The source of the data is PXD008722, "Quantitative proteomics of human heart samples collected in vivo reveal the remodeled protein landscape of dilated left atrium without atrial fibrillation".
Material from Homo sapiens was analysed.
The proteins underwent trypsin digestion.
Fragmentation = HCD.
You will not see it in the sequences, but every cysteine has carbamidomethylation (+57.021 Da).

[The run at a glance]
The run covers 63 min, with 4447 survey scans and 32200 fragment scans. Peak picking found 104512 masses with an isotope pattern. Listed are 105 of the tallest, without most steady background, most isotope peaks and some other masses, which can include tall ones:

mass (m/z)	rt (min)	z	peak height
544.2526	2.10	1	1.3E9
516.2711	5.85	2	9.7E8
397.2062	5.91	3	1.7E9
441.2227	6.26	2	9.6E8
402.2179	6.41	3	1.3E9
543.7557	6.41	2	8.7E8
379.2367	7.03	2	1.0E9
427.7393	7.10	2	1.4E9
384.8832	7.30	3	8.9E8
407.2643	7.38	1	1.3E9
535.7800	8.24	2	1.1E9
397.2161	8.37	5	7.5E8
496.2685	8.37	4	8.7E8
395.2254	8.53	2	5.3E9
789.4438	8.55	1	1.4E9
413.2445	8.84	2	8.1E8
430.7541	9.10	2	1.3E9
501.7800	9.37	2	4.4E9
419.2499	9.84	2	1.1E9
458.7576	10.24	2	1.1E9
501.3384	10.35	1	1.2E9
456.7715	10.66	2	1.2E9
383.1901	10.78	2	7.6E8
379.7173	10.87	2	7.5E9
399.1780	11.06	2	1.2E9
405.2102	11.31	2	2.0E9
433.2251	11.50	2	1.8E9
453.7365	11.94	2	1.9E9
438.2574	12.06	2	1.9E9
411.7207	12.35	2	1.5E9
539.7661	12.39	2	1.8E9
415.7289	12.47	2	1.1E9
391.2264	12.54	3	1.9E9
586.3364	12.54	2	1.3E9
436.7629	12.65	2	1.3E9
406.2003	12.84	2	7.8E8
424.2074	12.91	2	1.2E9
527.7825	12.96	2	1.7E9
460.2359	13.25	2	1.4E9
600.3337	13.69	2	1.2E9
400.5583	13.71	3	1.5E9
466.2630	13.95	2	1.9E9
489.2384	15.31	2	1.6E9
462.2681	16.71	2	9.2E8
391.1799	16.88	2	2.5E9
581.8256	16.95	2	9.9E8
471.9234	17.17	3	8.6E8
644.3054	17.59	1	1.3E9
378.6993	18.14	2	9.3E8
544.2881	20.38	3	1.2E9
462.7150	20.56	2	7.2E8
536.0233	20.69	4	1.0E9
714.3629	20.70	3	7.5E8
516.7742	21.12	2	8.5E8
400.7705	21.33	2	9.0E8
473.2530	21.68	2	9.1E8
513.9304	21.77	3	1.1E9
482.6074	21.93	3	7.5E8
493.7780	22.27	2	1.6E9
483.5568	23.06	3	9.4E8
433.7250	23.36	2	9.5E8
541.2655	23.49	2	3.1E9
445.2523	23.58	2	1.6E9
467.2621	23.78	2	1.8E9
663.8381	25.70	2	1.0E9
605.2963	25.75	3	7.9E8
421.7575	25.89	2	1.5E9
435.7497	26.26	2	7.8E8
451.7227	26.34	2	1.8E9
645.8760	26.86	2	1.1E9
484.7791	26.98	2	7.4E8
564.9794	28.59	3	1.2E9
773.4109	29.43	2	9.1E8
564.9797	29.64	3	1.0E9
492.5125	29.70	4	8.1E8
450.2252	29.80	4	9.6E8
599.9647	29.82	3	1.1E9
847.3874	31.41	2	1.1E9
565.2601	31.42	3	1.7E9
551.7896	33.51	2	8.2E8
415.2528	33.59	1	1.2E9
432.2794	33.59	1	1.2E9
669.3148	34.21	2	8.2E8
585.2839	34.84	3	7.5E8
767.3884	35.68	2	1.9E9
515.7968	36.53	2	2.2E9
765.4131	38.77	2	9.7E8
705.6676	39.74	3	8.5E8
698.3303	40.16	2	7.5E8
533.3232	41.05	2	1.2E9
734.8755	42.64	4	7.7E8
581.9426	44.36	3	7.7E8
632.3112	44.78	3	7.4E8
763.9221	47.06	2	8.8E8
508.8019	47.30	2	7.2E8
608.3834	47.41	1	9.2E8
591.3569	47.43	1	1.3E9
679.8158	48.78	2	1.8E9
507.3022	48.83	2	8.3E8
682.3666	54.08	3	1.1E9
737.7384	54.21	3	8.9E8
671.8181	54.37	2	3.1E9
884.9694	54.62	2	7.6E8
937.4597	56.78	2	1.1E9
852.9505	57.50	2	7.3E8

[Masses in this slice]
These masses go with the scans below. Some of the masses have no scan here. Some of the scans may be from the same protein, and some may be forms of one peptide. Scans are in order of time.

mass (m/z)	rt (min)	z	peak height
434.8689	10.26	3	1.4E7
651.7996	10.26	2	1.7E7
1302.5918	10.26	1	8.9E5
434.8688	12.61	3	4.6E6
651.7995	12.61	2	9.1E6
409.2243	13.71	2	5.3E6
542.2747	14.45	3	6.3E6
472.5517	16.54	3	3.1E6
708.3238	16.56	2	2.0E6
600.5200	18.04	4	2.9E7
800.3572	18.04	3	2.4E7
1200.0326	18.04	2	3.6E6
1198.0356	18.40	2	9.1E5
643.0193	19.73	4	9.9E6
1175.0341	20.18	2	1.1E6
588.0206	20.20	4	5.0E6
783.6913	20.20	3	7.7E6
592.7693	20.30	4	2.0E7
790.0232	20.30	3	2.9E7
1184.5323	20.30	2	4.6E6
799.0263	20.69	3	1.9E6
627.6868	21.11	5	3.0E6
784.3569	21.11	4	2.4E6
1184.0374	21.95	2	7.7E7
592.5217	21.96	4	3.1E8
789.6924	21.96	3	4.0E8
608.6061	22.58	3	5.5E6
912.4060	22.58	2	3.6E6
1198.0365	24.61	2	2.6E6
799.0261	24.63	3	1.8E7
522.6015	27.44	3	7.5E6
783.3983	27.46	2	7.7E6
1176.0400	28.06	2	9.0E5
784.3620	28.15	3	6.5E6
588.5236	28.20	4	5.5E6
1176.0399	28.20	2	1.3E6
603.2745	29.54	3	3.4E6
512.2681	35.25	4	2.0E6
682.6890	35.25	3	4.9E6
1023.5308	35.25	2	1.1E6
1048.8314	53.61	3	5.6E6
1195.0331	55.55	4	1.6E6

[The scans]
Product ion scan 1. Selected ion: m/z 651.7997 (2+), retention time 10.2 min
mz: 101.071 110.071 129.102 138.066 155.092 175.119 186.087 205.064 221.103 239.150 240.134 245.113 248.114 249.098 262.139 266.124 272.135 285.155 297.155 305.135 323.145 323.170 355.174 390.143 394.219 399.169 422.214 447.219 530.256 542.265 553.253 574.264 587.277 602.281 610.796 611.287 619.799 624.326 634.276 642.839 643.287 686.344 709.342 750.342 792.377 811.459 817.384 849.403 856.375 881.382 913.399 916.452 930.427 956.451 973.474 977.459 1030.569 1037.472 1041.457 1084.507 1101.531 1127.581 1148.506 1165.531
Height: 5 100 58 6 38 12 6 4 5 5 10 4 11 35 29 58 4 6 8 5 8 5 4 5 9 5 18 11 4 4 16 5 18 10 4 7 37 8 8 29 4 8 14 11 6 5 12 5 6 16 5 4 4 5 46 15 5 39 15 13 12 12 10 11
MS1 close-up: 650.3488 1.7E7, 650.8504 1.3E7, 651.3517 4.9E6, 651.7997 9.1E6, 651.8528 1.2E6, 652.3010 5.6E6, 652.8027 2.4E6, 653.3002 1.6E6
ID: HQGVMVGM[+15.9949]GQKD
Match confidence: near certain, 99%
Source protein: Actin, alpha skeletal muscle (ACTA1, P68133) (or a close relative)
Marked peaks: 101.071 imm(Q), 110.071 imm(H), 186.087 int(QG), 205.064 int(GM[+15.9949]), 245.113 y2-NH3, 248.114 b2-H2O, 249.098 b2-NH3, 262.139 y2, 266.124 b2, 285.155 int(QGV), 305.135 b3-H2O, 323.145 b3, 355.174 b7(2+), 390.143 int(GM[+15.9949]GQ), 394.219 a4, 422.214 b4, 447.219 y4, 530.256 y5-CH4SO, 553.253 b5, 574.264 y11-H2O(2+), 587.277 y6-CH4SO, 619.799 prec-CH4SO(2+), 643.287 prec-NH3(2+), 686.344 y7-CH4SO, 709.342 b7, 750.342 y7, 792.377 b8-CH4SO, 817.384 y8-CH4SO, 849.403 b9-CH4SO, 856.375 b8, 881.382 y8, 913.399 b9, 916.452 y9-CH4SO, 973.474 y10-CH4SO, 977.459 b10-CH4SO, 1037.472 y10, 1041.457 b10, 1101.531 y11-CH4SO, 1148.506 y11-NH3, 1165.531 y11

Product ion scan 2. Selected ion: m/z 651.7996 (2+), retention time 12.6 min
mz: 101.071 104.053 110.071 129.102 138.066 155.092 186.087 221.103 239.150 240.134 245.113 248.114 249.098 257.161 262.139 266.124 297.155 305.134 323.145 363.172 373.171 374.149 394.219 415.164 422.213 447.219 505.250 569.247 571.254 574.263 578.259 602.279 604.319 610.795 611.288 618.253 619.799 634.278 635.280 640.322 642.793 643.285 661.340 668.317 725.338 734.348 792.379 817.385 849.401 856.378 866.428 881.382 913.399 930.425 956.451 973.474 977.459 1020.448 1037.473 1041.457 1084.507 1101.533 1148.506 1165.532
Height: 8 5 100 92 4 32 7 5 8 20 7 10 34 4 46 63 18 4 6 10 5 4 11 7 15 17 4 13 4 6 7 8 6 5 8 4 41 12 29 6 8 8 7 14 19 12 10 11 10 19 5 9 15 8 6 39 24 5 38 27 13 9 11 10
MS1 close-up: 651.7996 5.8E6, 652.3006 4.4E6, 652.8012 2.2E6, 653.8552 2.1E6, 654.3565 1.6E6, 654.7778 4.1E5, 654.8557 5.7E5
The same precursor as scan 1, but 2 min later. A modification may sit on another residue here, which would move the fragments between the two sites. The peaks in common include that scan's b8, b9, b10, y2, y4, y8, y10 and y11.
ID: HQGVM[+15.9949]VGMGQKD
Match confidence: near certain, 99%
Source protein: Actin, alpha skeletal muscle (ACTA1, P68133) (or a close relative)
Marked peaks: 101.071 imm(Q), 104.053 imm(M), 110.071 imm(H), 186.087 int(QG), 245.113 y2-NH3, 248.114 b2-H2O, 249.098 b2-NH3, 257.161 int(QK), 262.139 y2, 266.124 b2, 305.134 b3-H2O, 323.145 b3, 363.172 b7(2+), 373.171 y3-NH3, 374.149 int(GMGQ), 394.219 a4, 422.213 b4, 447.219 y4, 505.250 b5-CH4SO, 569.247 b5, 574.263 y11-H2O(2+), 578.259 y5, 604.319 b6-CH4SO, 618.253 y6-NH3, 619.799 prec-CH4SO(2+), 635.280 y6, 640.322 a6, 642.793 prec-H2O(2+), 643.285 prec-NH3(2+), 661.340 b7-CH4SO, 668.317 b6, 725.338 b7, 734.348 y7, 792.379 b8-CH4SO, 817.385 y8-CH4SO, 849.401 b9-CH4SO, 856.378 b8, 881.382 y8, 913.399 b9, 973.474 y10-CH4SO, 977.459 b10-CH4SO, 1020.448 y10-NH3, 1037.473 y10, 1041.457 b10, 1101.533 y11-CH4SO, 1148.506 y11-NH3, 1165.532 y11

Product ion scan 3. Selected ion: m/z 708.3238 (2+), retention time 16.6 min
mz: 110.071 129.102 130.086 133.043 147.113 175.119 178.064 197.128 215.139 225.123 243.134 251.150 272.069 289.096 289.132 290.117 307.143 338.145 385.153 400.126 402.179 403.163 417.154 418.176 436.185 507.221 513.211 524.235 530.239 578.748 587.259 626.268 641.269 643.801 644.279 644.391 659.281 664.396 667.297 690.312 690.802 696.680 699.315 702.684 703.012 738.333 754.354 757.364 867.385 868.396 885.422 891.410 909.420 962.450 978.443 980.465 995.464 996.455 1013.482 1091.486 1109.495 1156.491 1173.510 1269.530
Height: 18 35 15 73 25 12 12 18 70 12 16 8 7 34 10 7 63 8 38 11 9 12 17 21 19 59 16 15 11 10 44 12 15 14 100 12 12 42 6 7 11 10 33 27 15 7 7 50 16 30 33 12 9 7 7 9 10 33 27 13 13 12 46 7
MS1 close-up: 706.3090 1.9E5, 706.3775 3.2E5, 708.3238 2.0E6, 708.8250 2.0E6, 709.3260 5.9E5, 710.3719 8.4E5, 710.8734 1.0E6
ID: ELCQQIHAECK
Match confidence: near certain, 99%
Source protein: ATP-dependent RNA helicase DDX42 (DDX42, Q86XP3)
Marked peaks: 110.071 imm(H), 129.102 y1-H2O, 130.086 y1-NH3, 133.043 imm(C(cam)), 147.113 y1, 215.139 a2, 225.123 b2-H2O, 243.134 b2, 251.150 int(IH), 289.096 int(CQ), 289.132 y2-H2O, 290.117 y2-NH3, 307.143 y2, 338.145 int(HAE), 385.153 b3-H2O, 402.179 int(LCQ), 403.163 b3, 417.154 int(CQQ), 418.176 y3-H2O, 436.185 y3, 507.221 y4, 513.211 b4-H2O, 530.239 int(LCQQ), 578.748 y9-NH3(2+), 587.259 y9(2+), 626.268 y5-H2O, 641.269 b5-H2O, 643.801 y10(2+), 644.279 y5, 659.281 b5, 699.315 prec-H2O(2+), 754.354 b6-H2O, 757.364 y6, 868.396 y7-NH3, 885.422 y7, 891.410 b7-H2O, 909.420 b7, 962.450 b8-H2O, 980.465 b8, 995.464 y8-H2O, 996.455 y8-NH3, 1013.482 y8, 1091.486 b9-H2O, 1109.495 b9, 1156.491 y9-NH3, 1173.510 y9, 1269.530 b10

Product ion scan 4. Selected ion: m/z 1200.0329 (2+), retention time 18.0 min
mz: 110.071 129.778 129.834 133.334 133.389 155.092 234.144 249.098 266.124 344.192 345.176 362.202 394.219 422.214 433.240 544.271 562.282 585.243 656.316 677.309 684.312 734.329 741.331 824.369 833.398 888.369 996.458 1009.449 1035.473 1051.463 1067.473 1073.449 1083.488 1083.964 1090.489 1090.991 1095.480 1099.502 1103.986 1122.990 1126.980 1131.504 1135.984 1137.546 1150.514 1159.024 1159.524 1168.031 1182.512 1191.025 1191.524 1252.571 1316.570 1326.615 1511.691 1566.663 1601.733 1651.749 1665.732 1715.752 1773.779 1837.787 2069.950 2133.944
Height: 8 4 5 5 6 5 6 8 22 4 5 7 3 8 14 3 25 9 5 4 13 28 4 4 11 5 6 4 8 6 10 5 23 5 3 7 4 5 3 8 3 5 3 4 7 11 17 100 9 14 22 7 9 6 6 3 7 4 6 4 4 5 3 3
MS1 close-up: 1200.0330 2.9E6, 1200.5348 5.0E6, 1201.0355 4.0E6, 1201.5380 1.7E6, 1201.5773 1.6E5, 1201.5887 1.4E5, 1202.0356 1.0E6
Relative to scan 1, this peptide measures about 1096.47 Da heavier. The peaks in common include that scan's b2 and b4. Shifted by that mass: that scan's y10 to 2133.944 (y20 here).
ID: HQGVM[+31.9898]VGM[+15.9949]GQKDSYVGDEAQSK
Match confidence: very likely, 90%
Source protein: Actin, alpha skeletal muscle (ACTA1, P68133) (or a close relative)
Marked peaks: 110.071 imm(H), 234.144 y2, 249.098 b2-NH3, 266.124 b2, 344.192 y3-H2O, 345.176 y3-NH3, 362.202 y3, 394.219 a4, 422.214 b4, 433.240 y4, 544.271 y5-H2O, 562.282 y5, 585.243 b5, 656.316 a6, 677.309 y6, 684.312 b6, 734.329 y7, 741.331 b7, 824.369 b15-H2O(2+), 833.398 y8, 888.369 b8, 996.458 y9, 1009.449 b10-CH4SO, 1035.473 y20-CH4SO(2+), 1067.473 y20(2+), 1073.449 b10, 1083.488 y10, 1099.502 y21-CH4SO(2+), 1122.990 y21-NH3(2+), 1126.980 b21(2+), 1131.504 y21(2+), 1137.546 b11-CH4SO, 1168.031 prec-CH4SO(2+), 1191.025 prec-H2O(2+), 1191.524 prec-NH3(2+), 1252.571 b12-CH4SO, 1316.570 b12, 1326.615 y12, 1511.691 y14, 1566.663 b14, 1601.733 b15-CH4SO, 1651.749 y16-CH4SO, 1665.732 b15, 1715.752 y16, 1773.779 b17-CH4SO, 1837.787 b17, 2069.950 y20-CH4SO, 2133.944 y20

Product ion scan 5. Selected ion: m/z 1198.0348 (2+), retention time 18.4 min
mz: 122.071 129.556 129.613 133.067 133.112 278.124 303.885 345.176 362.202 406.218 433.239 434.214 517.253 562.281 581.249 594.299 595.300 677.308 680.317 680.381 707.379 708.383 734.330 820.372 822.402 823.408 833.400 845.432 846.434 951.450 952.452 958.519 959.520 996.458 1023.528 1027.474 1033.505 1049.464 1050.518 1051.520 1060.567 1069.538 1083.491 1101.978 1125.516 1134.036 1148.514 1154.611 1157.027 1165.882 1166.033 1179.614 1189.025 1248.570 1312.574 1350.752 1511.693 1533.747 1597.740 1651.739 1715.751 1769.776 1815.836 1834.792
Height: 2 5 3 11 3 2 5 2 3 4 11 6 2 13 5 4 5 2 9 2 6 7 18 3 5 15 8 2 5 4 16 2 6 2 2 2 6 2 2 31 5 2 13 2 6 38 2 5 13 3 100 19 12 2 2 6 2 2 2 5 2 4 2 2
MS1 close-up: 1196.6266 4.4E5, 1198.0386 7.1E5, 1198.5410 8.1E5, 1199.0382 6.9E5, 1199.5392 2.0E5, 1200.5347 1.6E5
Against scan 4, this peptide measures about 4.00 Da lighter. Shared peaks include that scan's y5, y6, y7, y8, y9, y10, y14 and y16. Moved by the same mass: scan 4's b5 to 581.249, b6 to 680.317, b12 to 1312.574.
ID: [+27.9949]-HQGVMVGM[+15.9949]GQKDSYVGDEAQSK
Match confidence: very likely, 90%
Source protein: Actin, alpha skeletal muscle (ACTA1, P68133) (or a close relative)
Marked peaks: 345.176 y3-NH3, 362.202 y3, 433.239 y4, 562.281 y5, 581.249 b5, 677.308 y6, 680.317 b6, 734.330 y7, 820.372 b8-CH4SO, 833.400 y8, 996.458 y9, 1083.491 y10, 1166.033 prec-CH4SO(2+), 1189.025 prec-H2O(2+), 1248.570 b12-CH4SO, 1312.574 b12, 1511.693 y14, 1597.740 b15-CH4SO, 1715.751 y16, 1769.776 b17-CH4SO

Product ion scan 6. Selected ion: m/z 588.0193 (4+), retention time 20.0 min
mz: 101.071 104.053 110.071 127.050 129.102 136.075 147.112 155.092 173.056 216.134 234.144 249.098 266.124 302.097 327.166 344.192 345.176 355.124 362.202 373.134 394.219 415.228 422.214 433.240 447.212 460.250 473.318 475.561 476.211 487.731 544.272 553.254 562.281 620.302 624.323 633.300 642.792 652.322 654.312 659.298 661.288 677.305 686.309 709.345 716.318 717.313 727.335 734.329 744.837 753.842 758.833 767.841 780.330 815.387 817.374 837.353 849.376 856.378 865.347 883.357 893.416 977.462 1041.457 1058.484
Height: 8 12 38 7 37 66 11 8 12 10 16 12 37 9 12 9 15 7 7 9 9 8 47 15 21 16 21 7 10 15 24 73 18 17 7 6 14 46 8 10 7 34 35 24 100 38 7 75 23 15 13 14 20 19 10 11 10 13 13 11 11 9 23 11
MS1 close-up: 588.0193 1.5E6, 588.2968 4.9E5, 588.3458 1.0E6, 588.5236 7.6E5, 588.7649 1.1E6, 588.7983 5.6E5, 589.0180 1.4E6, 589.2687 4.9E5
Compared with scan 5, this peptide measures about 46.01 Da lighter. The peaks in common include scan 5's y3, y4 and y5.
ID: HQGVMVGM[+15.9949]GQKDSYVGD[-18.0106]EAQSK
Match confidence: very likely, 85%
Source protein: Actin, alpha skeletal muscle (ACTA1, P68133) (or a close relative)
Marked peaks: 101.071 imm(Q), 104.053 imm(M), 110.071 imm(H), 129.102 y1-H2O, 136.075 imm(Y), 147.112 y1, 216.134 y2-H2O, 234.144 y2, 249.098 b2-NH3, 266.124 b2, 344.192 y3-H2O, 345.176 y3-NH3, 355.124 int(GD[-18.0106]EA), 362.202 y3, 394.219 a4, 415.228 y4-H2O, 422.214 b4, 433.240 y4, 544.272 y5-H2O, 553.254 b5, 562.281 y5, 624.323 a6, 642.792 b12(2+), 652.322 b6, 659.298 y6, 677.305 b13-H2O(2+), 686.309 b13(2+), 709.345 b7, 716.318 y7, 758.833 b14-H2O(2+), 767.841 b14(2+), 815.387 y8, 817.374 b15(2+), 849.376 y16(2+), 856.378 b8, 977.462 b10-CH4SO, 1041.457 b10

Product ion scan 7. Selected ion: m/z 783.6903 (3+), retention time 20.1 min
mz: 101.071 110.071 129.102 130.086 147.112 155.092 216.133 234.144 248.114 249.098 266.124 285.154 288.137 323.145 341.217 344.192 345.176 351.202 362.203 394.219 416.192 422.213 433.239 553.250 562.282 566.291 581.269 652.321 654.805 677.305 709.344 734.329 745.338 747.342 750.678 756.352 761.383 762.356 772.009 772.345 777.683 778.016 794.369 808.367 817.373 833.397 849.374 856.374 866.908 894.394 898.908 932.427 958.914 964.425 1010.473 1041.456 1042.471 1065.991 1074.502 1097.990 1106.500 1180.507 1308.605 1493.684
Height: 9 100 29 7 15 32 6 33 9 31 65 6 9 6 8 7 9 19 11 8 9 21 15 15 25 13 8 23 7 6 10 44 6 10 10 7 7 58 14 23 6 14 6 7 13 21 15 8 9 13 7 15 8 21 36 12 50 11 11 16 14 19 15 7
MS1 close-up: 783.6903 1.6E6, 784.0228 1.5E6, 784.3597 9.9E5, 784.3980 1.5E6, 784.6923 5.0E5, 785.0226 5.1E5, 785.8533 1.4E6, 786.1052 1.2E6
The same neutral mass as scan 6, at another charge and at about the same time. A modification may sit on another residue here, which would move the fragments between the two sites. The peaks in common include scan 6's b8, b10, y1, y2, y3, y4, y5 and y16(2+).
ID: HQGVMVGM[+15.9949]GQKD[-18.0106]SYVGDEAQSK
Match confidence: likely, 75%
Alternatives: HQGVMVGM[+15.9949]GQKDS[-18.0106]YVGDEAQSK (long shot, 15%)
Too few site-determining ions to place the modification firmly.
Source protein: Actin, alpha skeletal muscle (ACTA1, P68133) (or a close relative)
Marked peaks (first sequence): 101.071 imm(Q), 110.071 imm(H), 129.102 y1-H2O, 130.086 y1-NH3, 147.112 y1, 216.133 y2-H2O, 234.144 y2, 248.114 b2-H2O, 249.098 b2-NH3, 266.124 b2, 285.154 int(QGV), 288.137 int(GVM), 323.145 b3, 344.192 y3-H2O, 345.176 y3-NH3, 362.203 y3, 394.219 a4, 416.192 int(QGVM), 422.213 b4, 433.239 y4, 553.250 b5, 562.282 y5, 652.321 b6, 654.805 y12(2+), 677.305 y6, 709.344 b7, 734.329 y7, 747.342 y14(2+), 762.356 prec-CH4SO(3+), 777.683 prec-H2O(3+), 778.016 prec-NH3(3+), 808.367 b15(2+), 817.373 y16-CH4SO(2+), 833.397 y8, 849.374 y16(2+), 856.374 b8, 866.908 y17-CH4SO(2+), 894.394 b17(2+), 898.908 y17(2+), 932.427 y18-CH4SO(2+), 958.914 b18(2+), 964.425 y18(2+), 1010.473 y20-CH4SO(2+), 1041.456 b10, 1042.471 y20(2+), 1074.502 y21-CH4SO(2+), 1097.990 y21-NH3(2+), 1106.500 y21(2+), 1180.507 y11, 1308.605 y12, 1493.684 y14

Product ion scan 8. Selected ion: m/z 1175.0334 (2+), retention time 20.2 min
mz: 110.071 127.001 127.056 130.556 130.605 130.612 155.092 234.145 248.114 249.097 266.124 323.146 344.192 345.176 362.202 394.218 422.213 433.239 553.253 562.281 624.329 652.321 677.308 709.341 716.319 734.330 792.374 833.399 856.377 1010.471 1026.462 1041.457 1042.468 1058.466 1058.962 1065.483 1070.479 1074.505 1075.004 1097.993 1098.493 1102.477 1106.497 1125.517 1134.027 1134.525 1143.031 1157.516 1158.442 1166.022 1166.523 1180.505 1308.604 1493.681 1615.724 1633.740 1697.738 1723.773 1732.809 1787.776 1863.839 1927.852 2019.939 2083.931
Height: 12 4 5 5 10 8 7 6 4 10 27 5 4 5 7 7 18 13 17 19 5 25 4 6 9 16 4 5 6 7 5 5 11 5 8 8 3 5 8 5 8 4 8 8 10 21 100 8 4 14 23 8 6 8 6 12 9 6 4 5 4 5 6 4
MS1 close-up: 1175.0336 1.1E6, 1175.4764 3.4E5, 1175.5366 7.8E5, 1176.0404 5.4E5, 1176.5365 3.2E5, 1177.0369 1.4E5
Same neutral mass as scan 6, at another charge and at about the same time. A modification may sit on another residue here, which would move the fragments between the two sites. Recurring here: that scan's b6, b7, b8, b10, y2, y3, y4 and y5.
ID: HQGVMVGM[+15.9949]GQKDS[-18.0106]YVGDEAQSK
Match confidence: likely, 65%
Alternatives: HQGVMVGM[+15.9949]GQKD[-18.0106]SYVGDEAQSK (long shot, 20%)
Too few site-determining ions to place the modification firmly.
Source protein: Actin, alpha skeletal muscle (ACTA1, P68133) (or a close relative)
Marked peaks (first sequence): 110.071 imm(H), 234.145 y2, 248.114 b2-H2O, 249.097 b2-NH3, 266.124 b2, 323.146 b3, 344.192 y3-H2O, 345.176 y3-NH3, 362.202 y3, 394.218 a4, 422.213 b4, 433.239 y4, 553.253 b5, 562.281 y5, 624.329 a6, 652.321 b6, 677.308 y6, 709.341 b7, 716.319 y7-H2O, 734.330 y7, 792.374 b8-CH4SO, 833.399 y8, 856.377 b8, 1010.471 y20-CH4SO(2+), 1041.457 b10, 1042.468 y20(2+), 1058.466 b20(2+), 1058.962 b20(2+) iso1, 1065.483 y10, 1074.505 y21-CH4SO(2+), 1075.004 y21-CH4SO(2+) iso1, 1097.993 y21-NH3(2+), 1098.493 y21-NH3(2+) iso1, 1106.497 y21(2+), 1143.031 prec-CH4SO(2+), 1166.022 prec-H2O(2+), 1166.523 prec-NH3(2+), 1180.505 y11, 1308.604 y12, 1493.681 y14, 1615.724 b15, 1633.740 y16-CH4SO, 1697.738 y16, 1723.773 b17-CH4SO, 1732.809 y17-CH4SO, 1787.776 b17, 1863.839 y18-CH4SO, 1927.852 y18, 2019.939 y20-CH4SO, 2083.931 y20

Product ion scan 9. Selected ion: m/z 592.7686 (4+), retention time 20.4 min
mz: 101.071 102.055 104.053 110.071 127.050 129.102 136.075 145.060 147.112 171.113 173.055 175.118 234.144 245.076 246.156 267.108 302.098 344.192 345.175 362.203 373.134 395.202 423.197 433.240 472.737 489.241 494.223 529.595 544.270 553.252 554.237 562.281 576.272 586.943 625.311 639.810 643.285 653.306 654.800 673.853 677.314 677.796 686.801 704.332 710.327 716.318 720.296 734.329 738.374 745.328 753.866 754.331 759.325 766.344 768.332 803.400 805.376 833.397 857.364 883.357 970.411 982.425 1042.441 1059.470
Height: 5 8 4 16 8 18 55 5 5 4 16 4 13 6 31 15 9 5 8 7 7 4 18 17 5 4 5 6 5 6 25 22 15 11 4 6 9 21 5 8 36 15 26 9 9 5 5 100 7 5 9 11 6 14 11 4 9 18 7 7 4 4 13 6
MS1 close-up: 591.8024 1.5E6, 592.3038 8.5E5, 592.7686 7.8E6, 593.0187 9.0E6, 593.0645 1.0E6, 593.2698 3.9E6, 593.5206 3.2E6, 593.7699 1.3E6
Relative to scan 6, the neutral mass is about 19.00 Da heavier. The peaks in common include that scan's y1, y2, y3, y4 and y5.
ID: HQ[+0.9840]GVMVGM[+15.9949]GQKDSYVGDEAQSK
Match confidence: near certain, 98%
Source protein: Actin, alpha skeletal muscle (ACTA1, P68133) (or a close relative)
Marked peaks: 101.071 imm(Q), 102.055 imm(E), 104.053 imm(M), 110.071 imm(H), 129.102 y1-H2O, 136.075 imm(Y), 145.060 int(GD-CO), 147.112 y1, 173.055 int(GD), 234.144 y2, 245.076 int(DE), 267.108 b2, 302.098 int(GDE), 344.192 y3-H2O, 345.175 y3-NH3, 362.203 y3, 373.134 int(GDEA), 395.202 a4, 423.197 b4, 433.240 y4, 494.223 int(KDSY), 544.270 y5-H2O, 554.237 b5, 562.281 y5, 625.311 a6, 643.285 b12(2+), 653.306 b6, 654.800 y12-H2O(2+), 677.314 y6, 677.796 b13-H2O(2+), 686.801 b13(2+), 710.327 b7, 716.318 y7-H2O, 734.329 y7, 759.325 b14-H2O(2+), 768.332 b14(2+), 833.397 y8, 857.364 b8, 1042.441 b10

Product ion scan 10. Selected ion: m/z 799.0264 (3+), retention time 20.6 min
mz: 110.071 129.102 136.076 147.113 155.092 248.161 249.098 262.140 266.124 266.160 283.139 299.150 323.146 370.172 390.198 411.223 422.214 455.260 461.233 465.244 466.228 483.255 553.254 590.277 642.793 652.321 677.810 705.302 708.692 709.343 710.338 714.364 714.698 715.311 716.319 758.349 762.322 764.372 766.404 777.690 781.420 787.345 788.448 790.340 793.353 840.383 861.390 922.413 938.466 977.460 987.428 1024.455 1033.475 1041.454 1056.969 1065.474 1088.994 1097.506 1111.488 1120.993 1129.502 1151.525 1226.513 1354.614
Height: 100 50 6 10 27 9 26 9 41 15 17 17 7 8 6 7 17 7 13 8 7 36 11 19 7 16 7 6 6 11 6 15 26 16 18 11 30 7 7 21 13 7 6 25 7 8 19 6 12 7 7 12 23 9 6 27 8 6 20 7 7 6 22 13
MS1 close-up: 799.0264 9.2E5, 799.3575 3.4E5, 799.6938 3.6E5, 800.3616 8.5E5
Compared with scan 4, the neutral mass is about 3.99 Da lighter. Recurring here: that scan's b2 and b4. Shifted by that mass, divided by the ion's charge: scan 4's y20(2+) to 1065.474, y21(2+) to 1129.502.
ID: HQGVMVGM[+15.9949]GQKDSYVGDEAQS[+27.9949]K
Match confidence: very likely, 90%
Source protein: Actin, alpha skeletal muscle (ACTA1, P68133) (or a close relative)
Marked peaks: 110.071 imm(H), 129.102 y1-H2O, 136.076 imm(Y), 147.113 y1, 249.098 b2-NH3, 262.140 y2, 266.124 b2, 323.146 b3, 390.198 y3, 422.214 b4, 461.233 y4, 553.254 b5, 590.277 y5, 642.793 b12(2+), 652.321 b6, 677.810 y12(2+), 705.302 y6, 709.343 b7, 762.322 y7, 777.690 prec-CH4SO(3+), 793.353 prec-NH3(3+), 861.390 y8, 977.460 b10-CH4SO, 987.428 y18(2+), 1024.455 y9, 1033.475 y20-CH4SO(2+), 1041.454 b10, 1056.969 y20-NH3(2+), 1065.474 y20(2+), 1097.506 y21-CH4SO(2+), 1111.488 y10, 1120.993 y21-NH3(2+), 1129.502 y21(2+), 1226.513 y11, 1354.614 y12

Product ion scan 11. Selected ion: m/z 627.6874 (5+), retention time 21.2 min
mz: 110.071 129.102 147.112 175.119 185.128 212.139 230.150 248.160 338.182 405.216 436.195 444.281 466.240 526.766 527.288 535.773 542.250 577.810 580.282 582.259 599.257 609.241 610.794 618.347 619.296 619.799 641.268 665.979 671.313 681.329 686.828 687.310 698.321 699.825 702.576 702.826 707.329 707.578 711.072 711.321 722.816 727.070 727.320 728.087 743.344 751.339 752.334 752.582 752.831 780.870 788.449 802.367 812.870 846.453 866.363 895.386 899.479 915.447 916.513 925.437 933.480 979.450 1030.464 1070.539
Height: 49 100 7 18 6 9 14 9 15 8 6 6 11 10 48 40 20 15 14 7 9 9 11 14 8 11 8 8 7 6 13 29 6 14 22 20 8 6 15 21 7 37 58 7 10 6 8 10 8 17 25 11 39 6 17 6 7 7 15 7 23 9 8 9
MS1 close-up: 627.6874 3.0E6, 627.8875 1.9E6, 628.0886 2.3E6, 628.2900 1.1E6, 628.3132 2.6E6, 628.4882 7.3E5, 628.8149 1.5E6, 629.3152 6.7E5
ID: KTPEGRAS[+79.9663]PAPGSGHPEGPGAHLDM[+15.9949]NSLDR
Match confidence: very likely, 85%
Source protein: Mitochondrial import receptor subunit TOM70 (TOMM70, O94826)
Marked peaks: 110.071 imm(H), 175.119 y1, 212.139 b2-H2O, 230.150 b2, 405.216 b8-H3PO4(2+), 436.195 int(PGSGH), 542.250 y15(3+), 671.313 y12(2+), 687.310 b14(2+), 699.825 y13(2+), 743.344 y22(3+), 751.339 y6, 780.870 y15-CH4SO(2+), 802.367 y7-CH4SO, 812.870 y15(2+), 866.363 y7, 915.447 y8-CH4SO, 979.450 y8, 1030.464 y20(2+)

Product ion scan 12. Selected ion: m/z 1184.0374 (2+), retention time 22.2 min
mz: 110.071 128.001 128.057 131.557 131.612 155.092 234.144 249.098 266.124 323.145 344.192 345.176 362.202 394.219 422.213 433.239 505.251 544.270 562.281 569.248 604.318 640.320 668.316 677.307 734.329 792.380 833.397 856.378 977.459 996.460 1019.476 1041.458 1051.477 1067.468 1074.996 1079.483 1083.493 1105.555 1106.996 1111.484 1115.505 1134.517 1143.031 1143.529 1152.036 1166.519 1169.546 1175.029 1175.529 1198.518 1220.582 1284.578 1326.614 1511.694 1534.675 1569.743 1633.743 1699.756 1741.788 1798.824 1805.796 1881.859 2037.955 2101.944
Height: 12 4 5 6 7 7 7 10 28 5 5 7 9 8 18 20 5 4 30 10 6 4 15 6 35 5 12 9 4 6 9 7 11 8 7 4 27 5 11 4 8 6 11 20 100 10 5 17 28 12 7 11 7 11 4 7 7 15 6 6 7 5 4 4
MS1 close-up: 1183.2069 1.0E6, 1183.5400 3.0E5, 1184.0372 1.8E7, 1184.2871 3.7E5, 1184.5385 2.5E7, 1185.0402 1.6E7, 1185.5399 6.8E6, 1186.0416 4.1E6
Compared with scan 9, the neutral mass is about 0.99 Da lighter. Shared peaks include that scan's y2, y3, y4, y5, y6, y7 and y8. Moved by the same mass: scan 9's b2 to 266.124, b4 to 422.213, b8 to 856.378, b10 to 1041.458.
ID: HQGVM[+15.9949]VGMGQKDSYVGDEAQSK
Match confidence: near certain, 99%
Source protein: Actin, alpha skeletal muscle (ACTA1, P68133) (or a close relative)
Marked peaks: 110.071 imm(H), 234.144 y2, 249.098 b2-NH3, 266.124 b2, 323.145 b3, 344.192 y3-H2O, 345.176 y3-NH3, 362.202 y3, 394.219 a4, 422.213 b4, 433.239 y4, 505.251 b5-CH4SO, 544.270 y5-H2O, 562.281 y5, 569.248 b5, 604.318 b6-CH4SO, 640.320 a6, 668.316 b6, 677.307 y6, 734.329 y7, 792.380 b8-CH4SO, 833.397 y8, 856.378 b8, 977.459 b10-CH4SO, 996.460 y9, 1019.476 y20-CH4SO(2+), 1041.458 b10, 1051.477 y20(2+), 1067.468 b20(2+), 1083.493 y10, 1105.555 b11-CH4SO, 1106.996 y21-NH3(2+), 1115.505 y21(2+), 1152.036 prec-CH4SO(2+), 1169.546 b11, 1175.029 prec-H2O(2+), 1175.529 prec-NH3(2+), 1198.518 y11, 1220.582 b12-CH4SO, 1284.578 b12, 1326.614 y12, 1511.694 y14, 1534.675 b14, 1569.743 b15-CH4SO, 1633.743 b15, 1699.756 y16, 1741.788 b17-CH4SO, 1798.824 y17, 1805.796 b17, 1881.859 y18-CH4SO, 2037.955 y20-CH4SO, 2101.944 y20

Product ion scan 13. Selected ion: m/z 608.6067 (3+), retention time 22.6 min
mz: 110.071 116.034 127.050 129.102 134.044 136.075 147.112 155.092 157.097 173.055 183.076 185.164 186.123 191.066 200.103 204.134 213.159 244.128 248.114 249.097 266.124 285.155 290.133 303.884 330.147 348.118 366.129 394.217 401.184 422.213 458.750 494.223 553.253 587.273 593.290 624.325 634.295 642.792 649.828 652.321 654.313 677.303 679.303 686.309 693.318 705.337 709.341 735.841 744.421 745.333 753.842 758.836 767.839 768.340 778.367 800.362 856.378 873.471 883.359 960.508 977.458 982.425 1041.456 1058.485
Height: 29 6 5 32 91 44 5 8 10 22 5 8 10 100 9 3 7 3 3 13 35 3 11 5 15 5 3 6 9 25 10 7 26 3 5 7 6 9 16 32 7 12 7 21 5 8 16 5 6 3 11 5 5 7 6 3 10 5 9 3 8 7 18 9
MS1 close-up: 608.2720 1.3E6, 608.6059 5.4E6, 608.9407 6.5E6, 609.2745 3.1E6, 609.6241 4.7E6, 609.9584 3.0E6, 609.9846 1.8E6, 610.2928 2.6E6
Compared with scan 1, this peptide measures about 521.21 Da heavier. Recurring here: that scan's b2, b4, b5, b7, b8 and b10.
ID: HQGVMVGM[+15.9949]GQKDSYVGD
Match confidence: near certain, 99%
Source protein: Actin, alpha skeletal muscle (ACTA1, P68133) (or a close relative)
Marked peaks: 110.071 imm(H), 116.034 y1-H2O, 129.102 int(GV-CO), 134.044 y1, 136.075 imm(Y), 157.097 int(GV), 173.055 y2-H2O, 191.066 y2, 244.128 int(KD), 248.114 b2-H2O, 249.097 b2-NH3, 266.124 b2, 285.155 int(QGV), 290.133 y3, 348.118 int(DSY-H2O), 366.129 int(DSY), 394.217 a4, 422.213 b4, 494.223 int(KDSY), 553.253 b5, 587.273 prec-CH4SO(3+), 624.325 a6, 642.792 b12(2+), 652.321 b6, 677.303 b13-H2O(2+), 686.309 b13(2+), 709.341 b7, 758.836 b14-H2O(2+), 767.839 b14(2+), 768.340 b14(2+) iso1, 856.378 b8, 977.458 b10-CH4SO, 1041.456 b10

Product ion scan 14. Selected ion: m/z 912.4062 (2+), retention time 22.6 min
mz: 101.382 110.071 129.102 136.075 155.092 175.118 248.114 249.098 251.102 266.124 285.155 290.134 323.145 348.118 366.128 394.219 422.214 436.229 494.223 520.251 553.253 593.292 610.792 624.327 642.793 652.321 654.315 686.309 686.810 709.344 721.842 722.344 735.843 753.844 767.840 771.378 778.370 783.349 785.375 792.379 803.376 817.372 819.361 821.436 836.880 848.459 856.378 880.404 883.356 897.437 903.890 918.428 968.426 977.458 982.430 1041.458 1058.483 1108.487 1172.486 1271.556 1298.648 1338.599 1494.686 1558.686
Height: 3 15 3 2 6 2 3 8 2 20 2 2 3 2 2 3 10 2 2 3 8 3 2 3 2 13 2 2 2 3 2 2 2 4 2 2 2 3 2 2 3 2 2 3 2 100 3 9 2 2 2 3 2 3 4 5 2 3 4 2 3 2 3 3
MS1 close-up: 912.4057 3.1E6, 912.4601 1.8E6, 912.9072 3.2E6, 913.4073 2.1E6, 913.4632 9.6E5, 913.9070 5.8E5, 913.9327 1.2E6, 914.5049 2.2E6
Same neutral mass as scan 13, at another charge and at about the same time. The peaks in common include that scan's b6, b7, b8, b10, b12(2+), b13(2+), b14(2+) and y3.
ID: HQGVMVGM[+15.9949]GQKDSYVGD
Match confidence: near certain, 99%
Source protein: Actin, alpha skeletal muscle (ACTA1, P68133) (or a close relative)
Marked peaks: 110.071 imm(H), 136.075 imm(Y), 248.114 b2-H2O, 249.098 b2-NH3, 266.124 b2, 285.155 int(QGV), 290.134 y3, 323.145 b3, 348.118 int(DSY-H2O), 366.128 int(DSY), 394.219 a4, 422.214 b4, 494.223 int(KDSY), 553.253 b5, 624.327 a6, 642.793 b12(2+), 652.321 b6, 686.309 b13(2+), 686.810 b13(2+) iso1, 709.344 b7, 767.840 b14(2+), 783.349 y7, 792.379 b8-CH4SO, 817.372 b15(2+), 836.880 b16-H2O(2+), 856.378 b8, 880.404 prec-CH4SO(2+), 903.890 prec-NH3(2+), 968.426 y9, 977.458 b10-CH4SO, 1041.458 b10, 1108.487 y11-CH4SO, 1172.486 y11, 1271.556 y12, 1338.599 y13-CH4SO, 1494.686 y15-CH4SO, 1558.686 y15

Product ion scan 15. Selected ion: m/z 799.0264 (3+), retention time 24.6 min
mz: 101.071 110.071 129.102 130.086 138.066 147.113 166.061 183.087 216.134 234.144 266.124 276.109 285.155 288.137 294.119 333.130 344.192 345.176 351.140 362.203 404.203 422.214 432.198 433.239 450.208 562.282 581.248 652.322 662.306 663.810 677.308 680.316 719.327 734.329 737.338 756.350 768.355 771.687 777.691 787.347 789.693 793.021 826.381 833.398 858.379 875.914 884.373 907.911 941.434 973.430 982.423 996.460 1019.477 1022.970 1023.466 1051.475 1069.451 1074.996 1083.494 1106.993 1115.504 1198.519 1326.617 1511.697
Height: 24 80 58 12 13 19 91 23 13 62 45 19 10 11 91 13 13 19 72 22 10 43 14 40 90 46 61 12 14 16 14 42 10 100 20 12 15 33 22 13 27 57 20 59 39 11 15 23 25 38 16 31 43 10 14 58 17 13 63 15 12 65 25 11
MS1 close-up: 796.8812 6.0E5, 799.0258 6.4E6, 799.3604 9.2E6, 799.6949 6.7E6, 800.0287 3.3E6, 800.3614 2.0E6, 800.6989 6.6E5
The same neutral mass as scan 5, at another charge, but 6 min later. Shared peaks include that scan's y4, y5, y6, y7, y8, y9, y10 and y14.
ID: [+27.9949]-HQGVMVGM[+15.9949]GQKDSYVGDEAQSK
Match confidence: very likely, 90%
Source protein: Actin, alpha skeletal muscle (ACTA1, P68133) (or a close relative)
Marked peaks: 101.071 imm(Q), 110.071 imm(H), 129.102 y1-H2O, 130.086 y1-NH3, 138.066 a1, 147.113 y1, 166.061 b1, 216.134 y2-H2O, 234.144 y2, 266.124 a2, 276.109 b2-H2O, 285.155 int(QGV), 288.137 int(GVM), 294.119 b2, 333.130 b3-H2O, 344.192 y3-H2O, 345.176 y3-NH3, 351.140 b3, 362.203 y3, 422.214 a4, 432.198 b4-H2O, 433.239 y4, 450.208 b4, 562.282 y5, 581.248 b5, 652.322 a6, 662.306 b6-H2O, 663.810 y12(2+), 677.308 y6, 680.316 b6, 719.327 b7-H2O, 734.329 y7, 737.338 b7, 756.350 y14(2+), 777.691 prec-CH4SO(3+), 793.021 prec-H2O(3+), 826.381 y16-CH4SO(2+), 833.398 y8, 858.379 y16(2+), 875.914 y17-CH4SO(2+), 884.373 b8, 907.911 y17(2+), 941.434 y18-CH4SO(2+), 973.430 y18(2+), 996.460 y9, 1019.477 y20-CH4SO(2+), 1022.970 y19(2+), 1023.466 y19(2+) iso1, 1051.475 y20(2+), 1069.451 b10, 1083.494 y10, 1106.993 y21-NH3(2+), 1115.504 y21(2+), 1198.519 y11, 1326.617 y12, 1511.697 y14

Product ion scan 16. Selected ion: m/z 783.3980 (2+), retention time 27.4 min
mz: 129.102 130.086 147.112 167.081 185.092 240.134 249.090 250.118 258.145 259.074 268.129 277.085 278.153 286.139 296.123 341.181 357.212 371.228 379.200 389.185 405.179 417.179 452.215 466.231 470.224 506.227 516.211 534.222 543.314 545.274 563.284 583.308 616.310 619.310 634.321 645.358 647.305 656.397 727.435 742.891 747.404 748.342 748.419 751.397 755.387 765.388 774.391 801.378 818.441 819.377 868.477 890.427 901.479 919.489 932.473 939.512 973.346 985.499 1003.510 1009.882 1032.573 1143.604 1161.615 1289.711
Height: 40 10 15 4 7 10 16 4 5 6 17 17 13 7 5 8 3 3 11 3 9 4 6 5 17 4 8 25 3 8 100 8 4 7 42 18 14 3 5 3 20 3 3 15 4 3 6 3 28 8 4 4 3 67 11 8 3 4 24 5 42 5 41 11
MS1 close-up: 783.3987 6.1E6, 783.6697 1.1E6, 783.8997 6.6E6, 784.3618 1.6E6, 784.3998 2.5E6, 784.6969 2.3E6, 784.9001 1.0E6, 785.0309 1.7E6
ID: M[+15.9949]Q[+0.9840]KEITALAPSTMK
Match confidence: near certain, 99%
Source protein: Actin, alpha skeletal muscle (ACTA1, P68133) (or a close relative)
Marked peaks: 129.102 y1-H2O, 130.086 y1-NH3, 147.112 y1, 167.081 int(PS-H2O), 185.092 int(PS), 249.090 a2, 258.145 int(Q[+0.9840]K), 259.074 b2-H2O, 268.129 int(PST-H2O), 277.085 b2, 278.153 y2, 286.139 int(PST), 341.181 b3-CH4SO, 357.212 int(TALA), 371.228 int(KEI), 379.200 y3, 405.179 b3, 417.179 int(PSTM), 466.231 y4, 470.224 b4-CH4SO, 506.227 a4, 516.211 b4-H2O, 534.222 b4, 545.274 y5-H2O, 563.284 y5, 583.308 b5-CH4SO, 616.310 y6-H2O, 619.310 a5, 634.321 y6, 645.358 y12(2+), 647.305 b5, 747.404 y7, 751.397 prec-CH4SO(2+), 755.387 b7-CH4SO, 774.391 prec-H2O(2+), 801.378 b7-H2O, 818.441 y8, 868.477 b8-CH4SO, 901.479 y9-H2O, 919.489 y9, 932.473 b8, 939.512 b9-CH4SO, 985.499 b9-H2O, 1003.510 b9, 1032.573 y10, 1143.604 y11-H2O, 1161.615 y11, 1289.711 y12

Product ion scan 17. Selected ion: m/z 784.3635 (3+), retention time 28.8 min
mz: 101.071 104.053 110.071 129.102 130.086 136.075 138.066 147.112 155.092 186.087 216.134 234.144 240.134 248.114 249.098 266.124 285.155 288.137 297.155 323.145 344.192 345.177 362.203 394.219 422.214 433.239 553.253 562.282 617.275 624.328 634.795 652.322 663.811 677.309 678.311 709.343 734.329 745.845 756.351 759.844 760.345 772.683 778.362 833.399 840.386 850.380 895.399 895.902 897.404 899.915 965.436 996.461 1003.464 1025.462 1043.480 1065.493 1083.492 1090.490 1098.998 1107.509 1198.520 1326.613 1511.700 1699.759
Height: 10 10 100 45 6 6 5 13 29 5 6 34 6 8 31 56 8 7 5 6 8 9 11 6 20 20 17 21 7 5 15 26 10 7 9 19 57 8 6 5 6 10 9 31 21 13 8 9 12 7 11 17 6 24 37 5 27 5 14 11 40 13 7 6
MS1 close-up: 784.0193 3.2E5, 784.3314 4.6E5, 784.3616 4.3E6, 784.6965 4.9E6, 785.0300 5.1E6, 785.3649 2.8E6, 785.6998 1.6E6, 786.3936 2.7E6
Compared with scan 12, this peptide measures about 15.99 Da lighter. Recurring here: scan 12's y7, y8, y9, y10, y11, y12, y14 and y16. Shifted by that mass, divided by the ion's charge: that scan's b5 to 553.253, b6 to 652.322, b8 to 840.386, b10 to 1025.462, y20(2+) to 1043.480.
ID: HQGVMVGMGQKDSYVGDEAQSK
Match confidence: near certain, 99%
Source protein: Actin, alpha skeletal muscle (ACTA1, P68133) (or a close relative)
Marked peaks: 101.071 imm(Q), 104.053 imm(M), 110.071 imm(H), 129.102 y1-H2O, 130.086 y1-NH3, 136.075 imm(Y), 147.112 y1, 186.087 int(QG), 216.134 y2-H2O, 234.144 y2, 248.114 b2-H2O, 249.098 b2-NH3, 266.124 b2, 285.155 int(QGV), 288.137 int(GVM), 323.145 b3, 344.192 y3-H2O, 345.177 y3-NH3, 362.203 y3, 394.219 a4, 422.214 b4, 433.239 y4, 553.253 b5, 562.282 y5, 624.328 a6, 634.795 b12(2+), 652.322 b6, 663.811 y12(2+), 677.309 y6, 678.311 b13(2+), 709.343 b7, 734.329 y7, 756.351 y14(2+), 759.844 b14(2+), 760.345 b14(2+) iso1, 778.362 prec-H2O(3+), 833.399 y8, 840.386 b8, 850.380 y16(2+), 895.399 b17(2+), 895.902 b17(2+) iso1, 897.404 b9, 899.915 y17(2+), 965.436 y18(2+), 996.461 y9, 1025.462 b10, 1043.480 y20(2+), 1083.492 y10, 1098.998 y21-NH3(2+), 1107.509 y21(2+), 1198.520 y11, 1326.613 y12, 1511.700 y14, 1699.759 y16

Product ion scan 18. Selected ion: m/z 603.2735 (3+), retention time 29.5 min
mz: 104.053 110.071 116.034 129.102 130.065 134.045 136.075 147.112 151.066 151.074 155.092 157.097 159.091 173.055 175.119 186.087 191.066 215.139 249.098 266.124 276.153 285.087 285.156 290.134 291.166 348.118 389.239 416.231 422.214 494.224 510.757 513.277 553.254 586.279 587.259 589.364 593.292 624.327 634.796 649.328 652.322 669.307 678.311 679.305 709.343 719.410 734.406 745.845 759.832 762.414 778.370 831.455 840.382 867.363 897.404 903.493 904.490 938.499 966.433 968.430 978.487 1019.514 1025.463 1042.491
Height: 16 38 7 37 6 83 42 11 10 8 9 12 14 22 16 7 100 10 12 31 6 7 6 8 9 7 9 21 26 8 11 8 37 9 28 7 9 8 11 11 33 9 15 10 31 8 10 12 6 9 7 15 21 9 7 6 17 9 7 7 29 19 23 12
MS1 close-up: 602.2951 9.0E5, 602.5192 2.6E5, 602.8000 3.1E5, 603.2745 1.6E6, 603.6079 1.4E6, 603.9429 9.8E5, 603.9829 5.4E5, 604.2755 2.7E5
Compared with scan 14, the neutral mass is about 16.00 Da lighter. Shared peaks include scan 14's b2, b4, b5, b6, b7, y3 and y9. Moved by the same mass, divided by the ion's charge: scan 14's b8 to 840.382, b10 to 1025.463, b12(2+) to 634.796, b13(2+) to 678.311.
ID: HQGVMVGMGQKDSYVGD
Match confidence: near certain, 99%
Source protein: Actin, alpha skeletal muscle (ACTA1, P68133) (or a close relative)
Marked peaks: 104.053 imm(M), 110.071 imm(H), 116.034 y1-H2O, 129.102 int(GV-CO), 134.045 y1, 136.075 imm(Y), 157.097 int(GV), 173.055 y2-H2O, 186.087 int(QG), 191.066 y2, 249.098 b2-NH3, 266.124 b2, 285.156 int(QGV), 290.134 y3, 422.214 b4, 494.224 int(KDSY), 553.254 b5, 624.327 a6, 634.796 b12(2+), 652.322 b6, 669.307 b13-H2O(2+), 678.311 b13(2+), 709.343 b7, 840.382 b8, 897.404 b9, 968.430 y9, 1025.463 b10

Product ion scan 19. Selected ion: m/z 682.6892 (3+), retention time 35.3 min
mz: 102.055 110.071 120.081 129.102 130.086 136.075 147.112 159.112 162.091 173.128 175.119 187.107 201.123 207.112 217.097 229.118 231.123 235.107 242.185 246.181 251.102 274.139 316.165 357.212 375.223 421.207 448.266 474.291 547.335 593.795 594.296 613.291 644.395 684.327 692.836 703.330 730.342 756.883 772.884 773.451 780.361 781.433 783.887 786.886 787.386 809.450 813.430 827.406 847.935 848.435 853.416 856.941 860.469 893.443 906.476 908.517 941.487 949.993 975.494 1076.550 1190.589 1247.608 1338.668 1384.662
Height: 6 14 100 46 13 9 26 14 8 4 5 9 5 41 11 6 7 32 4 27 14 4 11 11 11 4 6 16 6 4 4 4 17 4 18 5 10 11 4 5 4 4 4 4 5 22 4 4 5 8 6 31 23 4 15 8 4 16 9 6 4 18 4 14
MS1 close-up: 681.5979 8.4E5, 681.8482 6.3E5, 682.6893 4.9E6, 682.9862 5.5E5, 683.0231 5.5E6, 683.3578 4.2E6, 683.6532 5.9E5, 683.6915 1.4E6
ID: FSVSLKHGNTDSEGIVEVK
Match confidence: near certain, 99%
Source protein: Complement factor I (CFI, P05156)
Marked peaks: 102.055 imm(E), 110.071 imm(H), 120.081 imm(F), 129.102 y1-H2O, 130.086 y1-NH3, 147.112 y1, 159.112 int(SV-CO), 173.128 int(SL-CO), 187.107 int(SV), 201.123 int(SL), 207.112 a2, 217.097 b2-H2O, 229.118 int(VE), 235.107 b2, 242.185 int(LK), 246.181 y2, 274.139 int(SVS), 316.165 b3-H2O, 357.212 y3-H2O, 375.223 y3, 421.207 b4, 474.291 y4, 593.795 b11(2+), 594.296 b11(2+) iso1, 644.395 y6, 684.327 y13-NH3(2+), 692.836 y13(2+), 730.342 b14(2+), 756.883 y14(2+), 781.433 b7-H2O, 786.886 b15(2+), 787.386 b15(2+) iso1, 813.430 y15(2+), 827.406 b16-H2O(2+), 847.935 y16-H2O(2+), 848.435 y16-NH3(2+), 856.941 y16(2+), 860.469 y8, 906.476 y17(2+), 949.993 y18(2+), 975.494 y9, 1076.550 y10, 1190.589 y11, 1247.608 y12, 1384.662 y13

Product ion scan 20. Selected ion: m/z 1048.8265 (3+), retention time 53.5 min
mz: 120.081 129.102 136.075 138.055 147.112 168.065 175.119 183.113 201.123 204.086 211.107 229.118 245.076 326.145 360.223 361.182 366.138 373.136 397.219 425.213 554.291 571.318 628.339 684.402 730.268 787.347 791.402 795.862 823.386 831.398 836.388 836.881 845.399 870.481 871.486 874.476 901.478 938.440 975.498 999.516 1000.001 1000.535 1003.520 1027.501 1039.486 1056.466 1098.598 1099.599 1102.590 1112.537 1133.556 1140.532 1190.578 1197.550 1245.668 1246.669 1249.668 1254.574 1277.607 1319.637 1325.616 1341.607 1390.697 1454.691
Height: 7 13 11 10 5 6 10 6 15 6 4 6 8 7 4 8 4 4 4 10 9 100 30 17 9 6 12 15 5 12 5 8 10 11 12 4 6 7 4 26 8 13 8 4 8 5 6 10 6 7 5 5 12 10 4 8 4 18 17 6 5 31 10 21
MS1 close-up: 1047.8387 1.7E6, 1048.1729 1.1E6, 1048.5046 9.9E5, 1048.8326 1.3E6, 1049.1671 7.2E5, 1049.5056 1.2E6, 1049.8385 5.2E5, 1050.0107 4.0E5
ID: CDIDIRKD[-18.0106]LYANNVMSGGTTM[+15.9949]YPGIADR
Match confidence: long shot, 10%
Alternatives: CD[-18.0106]IDIRKDLYANNVMSGGTTM[+15.9949]YPGIADR (long shot, 10%); CDID[-18.0106]IRKDLYANNVMSGGTTM[+15.9949]YPGIADR (long shot, 10%)
Too few site-determining ions to place the modification firmly.
Source protein: Actin, alpha skeletal muscle (ACTA1, P68133), if the peptide is right
Marked peaks (first sequence): 136.075 imm(Y), 175.119 y1, 361.182 y3, 628.339 y6, 791.402 y7, 938.440 y8, 1039.486 y9, 1133.556 y11-CH4SO, 1140.532 y10, 1190.578 y12-CH4SO, 1197.550 y11, 1254.574 y12, 1277.607 y13-CH4SO, 1341.607 y13

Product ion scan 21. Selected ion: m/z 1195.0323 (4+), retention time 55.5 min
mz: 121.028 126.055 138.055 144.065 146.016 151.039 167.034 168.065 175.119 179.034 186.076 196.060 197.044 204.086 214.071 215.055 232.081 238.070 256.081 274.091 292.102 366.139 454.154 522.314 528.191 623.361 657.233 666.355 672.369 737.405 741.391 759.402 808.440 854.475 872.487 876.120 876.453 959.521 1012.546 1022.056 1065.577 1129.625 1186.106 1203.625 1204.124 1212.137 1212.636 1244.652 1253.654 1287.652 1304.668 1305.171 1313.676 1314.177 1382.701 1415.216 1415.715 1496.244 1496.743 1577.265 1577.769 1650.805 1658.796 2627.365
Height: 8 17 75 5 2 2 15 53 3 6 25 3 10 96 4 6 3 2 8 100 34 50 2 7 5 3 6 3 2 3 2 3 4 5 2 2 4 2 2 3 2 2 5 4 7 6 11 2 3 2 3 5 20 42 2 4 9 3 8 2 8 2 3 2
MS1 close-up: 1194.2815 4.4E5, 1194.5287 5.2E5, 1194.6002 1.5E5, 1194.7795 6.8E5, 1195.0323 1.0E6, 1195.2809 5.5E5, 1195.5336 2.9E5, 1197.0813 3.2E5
ID: unidentified

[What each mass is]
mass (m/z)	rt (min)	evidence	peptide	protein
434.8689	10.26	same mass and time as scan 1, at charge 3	HQGVMVGM[+15.9949]GQKD	ACTA1 (or a close relative)
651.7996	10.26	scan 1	HQGVMVGM[+15.9949]GQKD	ACTA1 (or a close relative)
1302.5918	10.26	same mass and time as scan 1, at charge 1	HQGVMVGM[+15.9949]GQKD	ACTA1 (or a close relative)
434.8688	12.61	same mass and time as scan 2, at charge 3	HQGVM[+15.9949]VGMGQKD	ACTA1 (or a close relative)
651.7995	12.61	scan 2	HQGVM[+15.9949]VGMGQKD	ACTA1 (or a close relative)
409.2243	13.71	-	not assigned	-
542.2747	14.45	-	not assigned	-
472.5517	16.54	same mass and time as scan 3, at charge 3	ELCQQIHAECK	DDX42
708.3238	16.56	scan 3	ELCQQIHAECK	DDX42
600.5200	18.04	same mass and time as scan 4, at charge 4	HQGVM[+31.9898]VGM[+15.9949]GQKDSYVGDEAQSK	ACTA1 (or a close relative)
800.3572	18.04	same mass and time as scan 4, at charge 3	HQGVM[+31.9898]VGM[+15.9949]GQKDSYVGDEAQSK	ACTA1 (or a close relative)
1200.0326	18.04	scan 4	HQGVM[+31.9898]VGM[+15.9949]GQKDSYVGDEAQSK	ACTA1 (or a close relative)
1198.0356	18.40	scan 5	[+27.9949]-HQGVMVGM[+15.9949]GQKDSYVGDEAQSK	ACTA1 (or a close relative)
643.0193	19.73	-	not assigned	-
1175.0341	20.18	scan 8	HQGVMVGM[+15.9949]GQKDS[-18.0106]YVGDEAQSK (site uncertain)	ACTA1 (or a close relative)
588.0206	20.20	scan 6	HQGVMVGM[+15.9949]GQKDSYVGD[-18.0106]EAQSK	ACTA1 (or a close relative)
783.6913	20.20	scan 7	HQGVMVGM[+15.9949]GQKD[-18.0106]SYVGDEAQSK (site uncertain)	ACTA1 (or a close relative)
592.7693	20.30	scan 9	HQ[+0.9840]GVMVGM[+15.9949]GQKDSYVGDEAQSK	ACTA1 (or a close relative)
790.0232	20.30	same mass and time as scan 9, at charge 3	HQ[+0.9840]GVMVGM[+15.9949]GQKDSYVGDEAQSK	ACTA1 (or a close relative)
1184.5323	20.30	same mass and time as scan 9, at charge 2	HQ[+0.9840]GVMVGM[+15.9949]GQKDSYVGDEAQSK	ACTA1 (or a close relative)
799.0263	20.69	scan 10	HQGVMVGM[+15.9949]GQKDSYVGDEAQS[+27.9949]K	ACTA1 (or a close relative)
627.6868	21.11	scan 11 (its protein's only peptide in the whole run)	KTPEGRAS[+79.9663]PAPGSGHPEGPGAHLDM[+15.9949]NSLDR	TOMM70 (rests on one peptide)
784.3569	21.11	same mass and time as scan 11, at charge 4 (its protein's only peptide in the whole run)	KTPEGRAS[+79.9663]PAPGSGHPEGPGAHLDM[+15.9949]NSLDR	TOMM70 (rests on one peptide)
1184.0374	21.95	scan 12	HQGVM[+15.9949]VGMGQKDSYVGDEAQSK	ACTA1 (or a close relative)
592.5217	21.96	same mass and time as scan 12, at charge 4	HQGVM[+15.9949]VGMGQKDSYVGDEAQSK	ACTA1 (or a close relative)
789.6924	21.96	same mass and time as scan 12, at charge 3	HQGVM[+15.9949]VGMGQKDSYVGDEAQSK	ACTA1 (or a close relative)
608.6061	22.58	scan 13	HQGVMVGM[+15.9949]GQKDSYVGD	ACTA1 (or a close relative)
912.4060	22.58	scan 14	HQGVMVGM[+15.9949]GQKDSYVGD	ACTA1 (or a close relative)
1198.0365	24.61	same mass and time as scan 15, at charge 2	[+27.9949]-HQGVMVGM[+15.9949]GQKDSYVGDEAQSK	ACTA1 (or a close relative)
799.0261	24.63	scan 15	[+27.9949]-HQGVMVGM[+15.9949]GQKDSYVGDEAQSK	ACTA1 (or a close relative)
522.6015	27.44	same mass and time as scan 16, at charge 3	M[+15.9949]Q[+0.9840]KEITALAPSTMK	ACTA1 (or a close relative)
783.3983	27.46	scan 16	M[+15.9949]Q[+0.9840]KEITALAPSTMK	ACTA1 (or a close relative)
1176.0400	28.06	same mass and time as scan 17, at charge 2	HQGVMVGMGQKDSYVGDEAQSK	ACTA1 (or a close relative)
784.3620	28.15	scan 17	HQGVMVGMGQKDSYVGDEAQSK	ACTA1 (or a close relative)
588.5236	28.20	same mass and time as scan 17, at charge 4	HQGVMVGMGQKDSYVGDEAQSK	ACTA1 (or a close relative)
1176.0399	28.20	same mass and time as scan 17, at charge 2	HQGVMVGMGQKDSYVGDEAQSK	ACTA1 (or a close relative)
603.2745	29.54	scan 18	HQGVMVGMGQKDSYVGD	ACTA1 (or a close relative)
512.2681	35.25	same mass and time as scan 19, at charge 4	FSVSLKHGNTDSEGIVEVK	CFI
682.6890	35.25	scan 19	FSVSLKHGNTDSEGIVEVK	CFI
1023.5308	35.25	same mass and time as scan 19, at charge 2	FSVSLKHGNTDSEGIVEVK	CFI
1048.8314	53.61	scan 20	CDIDIRKD[-18.0106]LYANNVMSGGTTM[+15.9949]YPGIADR (only a guess)	ACTA1, if the peptide is right
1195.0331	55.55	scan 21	not assigned	-

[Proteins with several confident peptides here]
- Scans 1, 2, 4, 5, 6, 7, 8, 9, 10, 12, 13, 14, 15, 16, 17 and 18: 4 peptides of Actin, alpha skeletal muscle (ACTA1, P68133). These scans cover residues 42-63 and 315-328 of its 377 residues. Each could also come from a close relative. Scan 20 may belong here too.